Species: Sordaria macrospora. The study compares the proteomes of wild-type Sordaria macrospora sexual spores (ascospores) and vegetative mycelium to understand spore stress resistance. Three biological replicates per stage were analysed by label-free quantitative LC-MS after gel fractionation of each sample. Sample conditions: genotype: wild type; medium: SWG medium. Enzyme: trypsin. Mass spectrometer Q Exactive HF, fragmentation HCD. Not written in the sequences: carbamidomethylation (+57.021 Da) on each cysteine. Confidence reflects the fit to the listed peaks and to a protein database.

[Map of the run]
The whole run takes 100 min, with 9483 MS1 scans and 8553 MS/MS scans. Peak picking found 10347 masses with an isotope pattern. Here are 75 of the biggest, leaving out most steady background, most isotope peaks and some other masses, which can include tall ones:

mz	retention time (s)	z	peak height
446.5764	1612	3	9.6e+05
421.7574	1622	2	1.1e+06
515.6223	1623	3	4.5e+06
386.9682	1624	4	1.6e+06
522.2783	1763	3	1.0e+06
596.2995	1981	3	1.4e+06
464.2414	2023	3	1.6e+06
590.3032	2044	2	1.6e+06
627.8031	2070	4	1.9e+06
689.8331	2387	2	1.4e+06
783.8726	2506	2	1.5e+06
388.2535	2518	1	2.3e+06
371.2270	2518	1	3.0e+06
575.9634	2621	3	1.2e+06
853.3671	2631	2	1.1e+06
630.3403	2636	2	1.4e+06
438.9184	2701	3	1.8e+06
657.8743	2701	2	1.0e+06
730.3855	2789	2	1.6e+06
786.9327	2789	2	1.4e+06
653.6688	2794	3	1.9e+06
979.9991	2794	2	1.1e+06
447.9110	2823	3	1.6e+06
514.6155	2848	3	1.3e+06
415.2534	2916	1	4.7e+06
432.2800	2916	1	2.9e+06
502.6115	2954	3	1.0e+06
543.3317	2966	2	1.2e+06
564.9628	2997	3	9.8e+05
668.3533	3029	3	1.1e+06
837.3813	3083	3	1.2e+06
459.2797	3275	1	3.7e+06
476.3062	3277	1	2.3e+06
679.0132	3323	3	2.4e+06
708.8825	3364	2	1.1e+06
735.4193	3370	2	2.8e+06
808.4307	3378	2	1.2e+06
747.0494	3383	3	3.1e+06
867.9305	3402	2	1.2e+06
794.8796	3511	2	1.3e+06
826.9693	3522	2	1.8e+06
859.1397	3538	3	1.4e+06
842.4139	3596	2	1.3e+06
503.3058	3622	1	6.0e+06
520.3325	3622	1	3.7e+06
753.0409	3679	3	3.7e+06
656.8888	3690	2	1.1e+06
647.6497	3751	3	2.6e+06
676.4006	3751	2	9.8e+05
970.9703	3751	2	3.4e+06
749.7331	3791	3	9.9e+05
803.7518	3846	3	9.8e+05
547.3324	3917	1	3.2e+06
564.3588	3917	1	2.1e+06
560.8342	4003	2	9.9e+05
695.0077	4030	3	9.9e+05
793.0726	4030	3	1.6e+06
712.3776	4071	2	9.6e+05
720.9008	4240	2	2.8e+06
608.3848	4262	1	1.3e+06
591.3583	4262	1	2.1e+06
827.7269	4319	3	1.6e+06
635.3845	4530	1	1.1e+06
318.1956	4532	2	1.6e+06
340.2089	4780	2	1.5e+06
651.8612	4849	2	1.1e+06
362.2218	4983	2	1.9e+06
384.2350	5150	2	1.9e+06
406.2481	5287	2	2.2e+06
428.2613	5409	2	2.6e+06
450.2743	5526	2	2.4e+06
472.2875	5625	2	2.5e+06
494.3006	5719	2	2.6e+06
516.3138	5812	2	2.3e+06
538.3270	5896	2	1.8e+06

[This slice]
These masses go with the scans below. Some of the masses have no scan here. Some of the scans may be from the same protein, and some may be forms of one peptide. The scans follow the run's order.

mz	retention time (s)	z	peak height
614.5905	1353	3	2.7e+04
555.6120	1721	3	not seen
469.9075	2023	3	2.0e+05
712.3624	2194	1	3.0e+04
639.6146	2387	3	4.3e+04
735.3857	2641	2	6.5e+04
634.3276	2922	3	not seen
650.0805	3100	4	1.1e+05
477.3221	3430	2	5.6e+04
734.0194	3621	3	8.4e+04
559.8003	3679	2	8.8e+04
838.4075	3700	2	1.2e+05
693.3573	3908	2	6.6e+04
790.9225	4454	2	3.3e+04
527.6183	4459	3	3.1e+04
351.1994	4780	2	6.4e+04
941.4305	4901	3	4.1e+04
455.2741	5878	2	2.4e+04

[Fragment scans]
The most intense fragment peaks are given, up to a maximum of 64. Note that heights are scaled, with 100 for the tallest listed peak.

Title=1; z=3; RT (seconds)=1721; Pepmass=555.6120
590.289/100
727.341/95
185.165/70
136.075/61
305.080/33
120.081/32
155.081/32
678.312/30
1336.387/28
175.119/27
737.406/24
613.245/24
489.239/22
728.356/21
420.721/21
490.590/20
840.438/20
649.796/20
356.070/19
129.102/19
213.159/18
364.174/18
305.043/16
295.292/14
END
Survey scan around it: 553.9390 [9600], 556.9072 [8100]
Peaks accounted for: y1 (175.119); y4 (489.239); y5 (590.289); y6 (727.341); y6 2+ (364.174); y7 (840.438); y7 2+ (420.721); y11 2+ (649.796); y12 2+ (678.312); b2 (213.159); a2 (185.165); internal PG (155.081); internal PGVDED (613.245)
Putative IDs: {"IVPGVDEDIHTANER": "almost certain"}
From: argininosuccinate lyase (SMACR_03590, A0A8S9A7M6)

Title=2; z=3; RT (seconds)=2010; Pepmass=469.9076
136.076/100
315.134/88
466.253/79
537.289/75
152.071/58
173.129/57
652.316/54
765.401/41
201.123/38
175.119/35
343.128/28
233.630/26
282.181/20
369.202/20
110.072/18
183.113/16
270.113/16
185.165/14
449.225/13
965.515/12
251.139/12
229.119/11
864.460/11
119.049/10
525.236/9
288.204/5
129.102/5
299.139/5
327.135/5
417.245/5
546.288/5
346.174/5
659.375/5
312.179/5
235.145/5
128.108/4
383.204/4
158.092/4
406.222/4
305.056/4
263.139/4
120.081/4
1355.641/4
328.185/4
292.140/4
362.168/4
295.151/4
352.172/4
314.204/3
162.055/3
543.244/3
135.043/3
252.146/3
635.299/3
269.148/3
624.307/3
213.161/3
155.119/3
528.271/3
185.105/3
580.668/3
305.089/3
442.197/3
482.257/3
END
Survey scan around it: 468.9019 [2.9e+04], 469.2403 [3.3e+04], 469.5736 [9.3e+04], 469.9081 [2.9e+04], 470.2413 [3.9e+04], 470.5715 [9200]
Peaks accounted for: y1 (175.119); b4 (537.289); b4 2+ (269.148); b5 (652.316); b6 (765.401); b6 2+ (383.204); y1-NH3 (158.092); H immonium (110.072); F immonium (120.081)
Putative IDs: {"KFNFDIHPSFR": "about even"}
From: Actin-related protein 4 (SMACR_05805, A0A8S8ZLA6), if the peptide is right

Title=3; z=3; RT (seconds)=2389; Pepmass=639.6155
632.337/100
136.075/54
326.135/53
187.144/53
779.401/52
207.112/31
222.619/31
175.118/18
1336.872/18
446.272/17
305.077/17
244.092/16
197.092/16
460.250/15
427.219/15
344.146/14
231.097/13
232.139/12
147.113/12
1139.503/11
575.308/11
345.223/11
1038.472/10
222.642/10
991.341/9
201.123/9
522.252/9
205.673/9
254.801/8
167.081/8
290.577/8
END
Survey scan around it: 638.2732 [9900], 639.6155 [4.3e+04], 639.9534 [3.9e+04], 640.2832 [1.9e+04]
Peaks accounted for: y1 (175.118); y2 (232.139); y3 (345.223); y4 (446.272); y5 (575.308); y6 (632.337); y7 (779.401); b8 (991.341); a2 (207.112); internal ET (231.097); Y immonium (136.075)
Putative IDs: {"AYEEHNSCFFGETIGR": "almost certain"}
From: Aldose 1-epimerase (SMACR_06055, A0A8S8ZMC0)

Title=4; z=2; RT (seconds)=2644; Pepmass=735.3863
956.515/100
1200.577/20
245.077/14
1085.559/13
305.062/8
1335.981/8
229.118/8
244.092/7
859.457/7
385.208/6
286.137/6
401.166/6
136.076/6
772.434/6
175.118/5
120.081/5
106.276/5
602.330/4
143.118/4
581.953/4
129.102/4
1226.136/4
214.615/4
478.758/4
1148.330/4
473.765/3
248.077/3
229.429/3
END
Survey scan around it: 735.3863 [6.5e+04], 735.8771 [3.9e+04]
Peaks accounted for: y1 (175.118); y5 (602.330); y7 (772.434); y8 (859.457); y9 (956.515); y9 2+ (478.758); y10 (1085.559); y11 (1200.577); b4 (385.208); a2 (129.102); internal ID (229.118); internal NE (244.092); internal DE (245.077); internal GID (286.137)
Putative IDs: {"VGIDEPSAVNEIAR": "almost certain"}
From: BTB domain transcription factor (SMACR_00291, A0A8S9A470)

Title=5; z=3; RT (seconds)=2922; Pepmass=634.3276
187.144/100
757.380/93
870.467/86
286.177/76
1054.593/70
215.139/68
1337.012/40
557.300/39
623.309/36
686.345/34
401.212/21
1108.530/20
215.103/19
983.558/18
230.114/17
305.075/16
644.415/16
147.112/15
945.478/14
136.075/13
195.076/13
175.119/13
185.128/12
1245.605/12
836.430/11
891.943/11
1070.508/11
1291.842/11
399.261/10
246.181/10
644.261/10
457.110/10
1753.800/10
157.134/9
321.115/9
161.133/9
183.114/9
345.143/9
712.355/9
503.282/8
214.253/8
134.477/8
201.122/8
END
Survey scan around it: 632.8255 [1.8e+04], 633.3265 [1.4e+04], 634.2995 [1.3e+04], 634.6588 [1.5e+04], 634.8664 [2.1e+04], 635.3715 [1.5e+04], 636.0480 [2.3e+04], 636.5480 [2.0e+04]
Peaks accounted for: y1 (147.112); y2 (246.181); y4 (503.282); y8 (945.478); y10 (1245.605); y10 2+ (623.309); y14 2+ (836.430); b2 (230.114); b3 (345.143); b5 (557.300); y15-NH3 2+ (891.943); Y immonium (136.075)
Putative IDs: {"TQDVIVHYDEVVEQVK": "almost certain"}
From: Uncharacterized protein (SMACR_05521, A0A8S8ZW50)

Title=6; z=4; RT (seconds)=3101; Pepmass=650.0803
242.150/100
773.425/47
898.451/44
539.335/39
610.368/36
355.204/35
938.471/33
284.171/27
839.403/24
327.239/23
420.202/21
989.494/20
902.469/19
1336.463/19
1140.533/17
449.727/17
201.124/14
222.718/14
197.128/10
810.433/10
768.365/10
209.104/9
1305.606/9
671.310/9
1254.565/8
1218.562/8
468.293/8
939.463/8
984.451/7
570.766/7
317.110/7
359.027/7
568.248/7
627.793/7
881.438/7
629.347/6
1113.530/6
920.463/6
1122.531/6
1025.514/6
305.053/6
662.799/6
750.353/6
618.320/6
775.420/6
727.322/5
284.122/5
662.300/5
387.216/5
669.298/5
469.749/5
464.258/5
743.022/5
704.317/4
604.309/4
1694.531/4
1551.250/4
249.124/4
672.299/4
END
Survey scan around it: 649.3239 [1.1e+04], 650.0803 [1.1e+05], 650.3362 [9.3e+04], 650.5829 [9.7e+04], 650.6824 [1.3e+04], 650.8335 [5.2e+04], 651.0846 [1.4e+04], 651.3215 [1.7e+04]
Peaks accounted for: y2 (284.171); y3 (355.204); y4 (468.293); y5 (539.335); y6 (610.368); y7 (773.425); y7 2+ (387.216); y8 (902.469); y9 (989.494); y11 (1218.562); y12 (1305.606); b3 (242.150); y17-NH3 2+ (898.451); b17-H2O 2+ (839.403); b22-NH3 2+ (1113.530); internal TV (201.124); internal AH (209.104); internal PEG (284.122); internal SDN (317.110); internal PEGFH (568.248); internal PEGFHT (669.298)
Putative IDs: {"LGALPEGFHTVAVSDNSEYAAIAHK": "highly likely"}
From: GMP synthase [glutamine-hydrolyzing] (SMACR_09163, A0A8S8ZY63)

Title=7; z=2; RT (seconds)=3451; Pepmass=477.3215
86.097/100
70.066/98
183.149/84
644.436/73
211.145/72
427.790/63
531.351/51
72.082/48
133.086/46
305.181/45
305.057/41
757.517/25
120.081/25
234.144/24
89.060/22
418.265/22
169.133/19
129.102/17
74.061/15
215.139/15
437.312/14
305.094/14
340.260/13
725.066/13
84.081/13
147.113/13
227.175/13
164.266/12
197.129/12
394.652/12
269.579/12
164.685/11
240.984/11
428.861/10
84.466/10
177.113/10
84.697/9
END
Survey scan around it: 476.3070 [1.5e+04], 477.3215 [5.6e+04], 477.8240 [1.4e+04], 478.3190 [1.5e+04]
Peaks accounted for: y1 (147.113); y2 (234.144); y3 (305.181); y4 (418.265); y5 (531.351); y6 (644.436); y7 (757.517); y8 2+ (427.790); b2 (197.129); y1-H2O (129.102); a2 (169.133); internal PL-CO (183.149); internal PL (211.145); internal LI (227.175); internal LIL (340.260); internal PLIL (437.312); P immonium (70.066); V immonium (72.082); K-NH3 immonium (84.081); L/I immonium (86.097)
Putative IDs: {"VPLILLASK": "almost certain"}
From: Dienelactone hydrolase domain-containing protein (SMACR_05023, A0A8S9A2Q1)

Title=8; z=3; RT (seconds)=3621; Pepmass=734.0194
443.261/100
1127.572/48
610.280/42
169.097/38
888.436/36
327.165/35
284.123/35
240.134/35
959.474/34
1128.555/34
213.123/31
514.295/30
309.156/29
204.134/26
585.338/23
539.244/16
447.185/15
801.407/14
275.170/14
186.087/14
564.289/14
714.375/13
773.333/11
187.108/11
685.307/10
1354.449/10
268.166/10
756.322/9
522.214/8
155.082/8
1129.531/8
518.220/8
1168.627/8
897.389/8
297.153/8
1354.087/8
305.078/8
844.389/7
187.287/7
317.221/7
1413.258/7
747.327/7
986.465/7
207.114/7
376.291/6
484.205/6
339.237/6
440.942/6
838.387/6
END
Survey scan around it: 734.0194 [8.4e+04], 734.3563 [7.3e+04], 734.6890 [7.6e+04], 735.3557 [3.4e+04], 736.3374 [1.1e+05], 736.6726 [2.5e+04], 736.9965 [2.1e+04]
Peaks accounted for: y2 (204.134); y3 (275.170); y5 (443.261); y6 (514.295); y7 (585.338); y8 (714.375); y9 (801.407); y10 (888.436); y11 (959.474); y13 (1127.572); y13 2+ (564.289); b2 (213.123); b3 (327.165); b5 (539.244); b6 (610.280); b7 (773.333); b8 (844.389); y2-NH3 (187.108); b3-H2O (309.156); b5-NH3 (522.214); b7-NH3 (756.322); internal AP (169.097); internal AN (186.087); internal AAP (240.134); internal PDA (284.123); internal PAAG (297.153); internal PDAY (447.185); internal PDAYA (518.220)
Putative IDs: {"[Formyl]-IANPDAYASAAPAASSEAAPAAGK": "highly likely"}
From: 60S acidic ribosomal protein P0 (SMACR_00356, A0A8S8ZQ76)

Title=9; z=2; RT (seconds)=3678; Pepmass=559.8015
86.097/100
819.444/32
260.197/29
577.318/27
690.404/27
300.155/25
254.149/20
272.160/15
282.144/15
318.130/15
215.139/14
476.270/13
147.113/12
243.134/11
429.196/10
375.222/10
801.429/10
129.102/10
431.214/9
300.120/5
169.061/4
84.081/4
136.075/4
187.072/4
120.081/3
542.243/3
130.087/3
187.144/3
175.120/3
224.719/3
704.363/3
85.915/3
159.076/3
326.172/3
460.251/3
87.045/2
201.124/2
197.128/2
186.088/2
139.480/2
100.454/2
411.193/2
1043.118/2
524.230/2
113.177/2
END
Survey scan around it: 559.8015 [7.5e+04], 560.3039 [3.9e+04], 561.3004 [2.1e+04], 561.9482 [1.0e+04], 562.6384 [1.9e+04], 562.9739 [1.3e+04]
Peaks accounted for: y1 (147.113); y2 (260.197); y3 (375.222); y4 (476.270); y5 (577.318); y6 (690.404); y7 (819.444); b2 (187.072); b3 (300.155); b4 (429.196); y1-H2O (129.102); y1-NH3 (130.087); y7-H2O (801.429); b2-H2O (169.061); b3-H2O (282.144); b4-H2O (411.193); a2 (159.076); a3 (272.160); internal TI-CO (187.144); internal TI-H2O (197.128); internal TI (215.139); internal IE (243.134); internal TTD-H2O (300.120); internal TTD (318.130); internal ITTD (431.214); K-NH3 immonium (84.081); L/I immonium (86.097)
Putative IDs: {"[Formyl]-GTIEITTDLK": "more likely than not", "GT[Formyl]IEITTDLK": "less likely"}
From: 60S acidic ribosomal protein P0 (SMACR_00356, A0A8S8ZQ76)

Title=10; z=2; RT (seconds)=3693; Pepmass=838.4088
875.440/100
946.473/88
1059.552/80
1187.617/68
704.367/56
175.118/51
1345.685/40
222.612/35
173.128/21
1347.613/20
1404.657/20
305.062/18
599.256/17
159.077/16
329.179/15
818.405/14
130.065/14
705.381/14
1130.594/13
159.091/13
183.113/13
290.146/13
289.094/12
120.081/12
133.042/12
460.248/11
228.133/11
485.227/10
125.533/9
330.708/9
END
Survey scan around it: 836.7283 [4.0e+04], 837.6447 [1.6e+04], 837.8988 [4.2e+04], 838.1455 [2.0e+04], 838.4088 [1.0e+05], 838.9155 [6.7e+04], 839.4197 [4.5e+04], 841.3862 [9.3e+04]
Peaks accounted for: y1 (175.118); y2 (290.146); y4 (460.248); y6 (704.367); y7 (818.405); y8 (875.440); y9 (946.473); y10 (1059.552); y11 (1130.594); y12 (1187.617); y14 (1404.657); b2 (159.077); b4 (329.179); b7-H2O (599.256); internal CGA (289.094); F immonium (120.081); C(cam) immonium (133.042)
Putative IDs: {"SALGCGALAGNPFGIDR": "almost certain"}
From: argininosuccinate lyase (SMACR_03590, A0A8S9A7M6)

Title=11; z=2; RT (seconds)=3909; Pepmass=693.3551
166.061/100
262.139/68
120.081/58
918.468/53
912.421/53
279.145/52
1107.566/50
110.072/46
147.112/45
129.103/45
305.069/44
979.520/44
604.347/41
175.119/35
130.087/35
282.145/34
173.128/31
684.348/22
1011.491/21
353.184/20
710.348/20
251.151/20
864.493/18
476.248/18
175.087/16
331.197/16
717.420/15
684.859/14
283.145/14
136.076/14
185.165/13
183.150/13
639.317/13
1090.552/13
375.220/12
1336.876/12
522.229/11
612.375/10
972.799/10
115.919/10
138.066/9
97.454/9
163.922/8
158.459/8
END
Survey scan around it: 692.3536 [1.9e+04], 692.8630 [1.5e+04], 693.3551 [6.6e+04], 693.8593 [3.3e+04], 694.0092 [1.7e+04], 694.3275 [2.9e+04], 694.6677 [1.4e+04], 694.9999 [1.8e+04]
Peaks accounted for: y1 (175.119); y6 (604.347); y7 (717.420); y8 (864.493); y9 (979.520); y10 (1107.566); b1 (166.061); b2 (279.145); b4 (522.229); y10-NH3 (1090.552); a1 (138.066); a2 (251.151); precursor-H2O 2+ (684.348); precursor-NH3 2+ (684.859); H immonium (110.072); F immonium (120.081)
Putative IDs: {"[Formyl]-HLQDFLSVTAAR": "more likely than not"}
From: argininosuccinate lyase (SMACR_03590, A0A8S9A7M6), if the peptide is right

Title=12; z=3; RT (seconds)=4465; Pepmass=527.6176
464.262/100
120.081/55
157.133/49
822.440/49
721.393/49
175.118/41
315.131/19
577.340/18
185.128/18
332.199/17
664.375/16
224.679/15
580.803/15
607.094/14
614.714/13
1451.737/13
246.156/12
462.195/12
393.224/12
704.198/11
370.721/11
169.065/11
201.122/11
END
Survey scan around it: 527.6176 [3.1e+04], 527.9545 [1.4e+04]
Peaks accounted for: y1 (175.118); y2 (246.156); y3 (393.224); y4 (464.262); y5 (577.340); y6 (664.375); y7 (721.393); y8 (822.440); b2 (185.128); b3 (332.199); y11-H2O 2+ (580.803); a2 (157.133); internal SI (201.122); internal AQD (315.131); internal FAQD (462.195); F immonium (120.081)
Putative IDs: {"ALFAQDITGSIAFAR": "almost certain"}
From: argininosuccinate lyase (SMACR_03590, A0A8S9A7M6)

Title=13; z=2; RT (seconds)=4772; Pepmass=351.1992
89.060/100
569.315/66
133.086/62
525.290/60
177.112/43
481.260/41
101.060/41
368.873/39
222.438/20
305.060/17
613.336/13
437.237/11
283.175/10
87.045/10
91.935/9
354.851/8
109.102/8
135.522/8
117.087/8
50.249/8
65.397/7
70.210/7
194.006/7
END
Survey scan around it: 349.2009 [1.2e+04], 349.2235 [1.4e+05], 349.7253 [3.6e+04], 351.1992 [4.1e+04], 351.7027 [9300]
Peaks accounted for: none
Putative IDs: unassigned

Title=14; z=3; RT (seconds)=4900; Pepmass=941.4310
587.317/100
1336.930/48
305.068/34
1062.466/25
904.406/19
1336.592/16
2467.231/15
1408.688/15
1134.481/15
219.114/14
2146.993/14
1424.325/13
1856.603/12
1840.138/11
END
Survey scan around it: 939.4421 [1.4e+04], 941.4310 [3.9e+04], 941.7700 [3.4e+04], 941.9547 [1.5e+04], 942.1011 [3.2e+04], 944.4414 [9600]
Peaks accounted for: y5 (587.317); y8 (904.406); y10 (1062.466); b2 (219.114)
Putative IDs: {"AFVQDGTYFSEPLFSASASDDPSIDR": "about even"}
From: L-tryptophan decarboxylase PsiD-like domain-containing protein (SMACR_08720, A0A8S8ZF21), if the peptide is right

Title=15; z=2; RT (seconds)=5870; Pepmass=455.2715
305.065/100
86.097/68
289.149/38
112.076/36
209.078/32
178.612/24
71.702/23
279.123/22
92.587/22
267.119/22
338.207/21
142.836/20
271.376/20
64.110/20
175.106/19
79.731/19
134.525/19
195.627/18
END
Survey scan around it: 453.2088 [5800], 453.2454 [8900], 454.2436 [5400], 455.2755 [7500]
Peaks accounted for: none
Putative IDs: none found

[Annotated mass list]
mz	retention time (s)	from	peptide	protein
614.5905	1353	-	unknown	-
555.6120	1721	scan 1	IVPGVDEDIHTANER	argininosuccinate lyase (A0A8S9A7M6)
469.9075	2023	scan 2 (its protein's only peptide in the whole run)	KFNFDIHPSFR (uncertain)	Actin-related protein 4 (A0A8S8ZLA6), if the peptide is right (rests on one peptide)
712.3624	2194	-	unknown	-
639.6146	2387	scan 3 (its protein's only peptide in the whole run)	AYEEHNSCFFGETIGR	Aldose 1-epimerase (A0A8S8ZMC0) (rests on one peptide)
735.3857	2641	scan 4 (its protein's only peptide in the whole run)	VGIDEPSAVNEIAR	BTB domain transcription factor (A0A8S9A470) (rests on one peptide)
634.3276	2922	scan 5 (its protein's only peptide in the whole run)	TQDVIVHYDEVVEQVK	Uncharacterized protein (A0A8S8ZW50) (rests on one peptide)
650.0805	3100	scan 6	LGALPEGFHTVAVSDNSEYAAIAHK	GMP synthase [glutamine-hydrolyzing] (A0A8S8ZY63)
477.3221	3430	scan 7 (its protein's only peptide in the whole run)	VPLILLASK	Dienelactone hydrolase domain-containing protein (A0A8S9A2Q1) (rests on one peptide)
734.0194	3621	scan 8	[Formyl]-IANPDAYASAAPAASSEAAPAAGK	60S acidic ribosomal protein P0 (A0A8S8ZQ76)
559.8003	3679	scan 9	[Formyl]-GTIEITTDLK (site uncertain)	60S acidic ribosomal protein P0 (A0A8S8ZQ76)
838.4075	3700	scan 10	SALGCGALAGNPFGIDR	argininosuccinate lyase (A0A8S9A7M6)
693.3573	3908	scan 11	[Formyl]-HLQDFLSVTAAR (uncertain)	argininosuccinate lyase (A0A8S9A7M6), if the peptide is right
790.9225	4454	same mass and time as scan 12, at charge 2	ALFAQDITGSIAFAR	argininosuccinate lyase (A0A8S9A7M6)
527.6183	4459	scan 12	ALFAQDITGSIAFAR	argininosuccinate lyase (A0A8S9A7M6)
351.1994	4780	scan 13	unknown	-
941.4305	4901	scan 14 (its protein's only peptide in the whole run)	AFVQDGTYFSEPLFSASASDDPSIDR (uncertain)	L-tryptophan decarboxylase PsiD-like domain-containing protein (A0A8S8ZF21), if the peptide is right (rests on one peptide)
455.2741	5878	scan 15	unknown	-

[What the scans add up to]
- Scans 1, 10 and 12: 3 peptides of argininosuccinate lyase (SMACR_03590, A0A8S9A7M6). These scans cover residues 37-51, 85-99 and 203-219 of its 466 residues. Scan 11 may belong here too.
- Scans 8 and 9: 2 peptides of 60S acidic ribosomal protein P0 (SMACR_00356, A0A8S8ZQ76). These scans cover residues 148-157 and 267-290 of its 313 residues.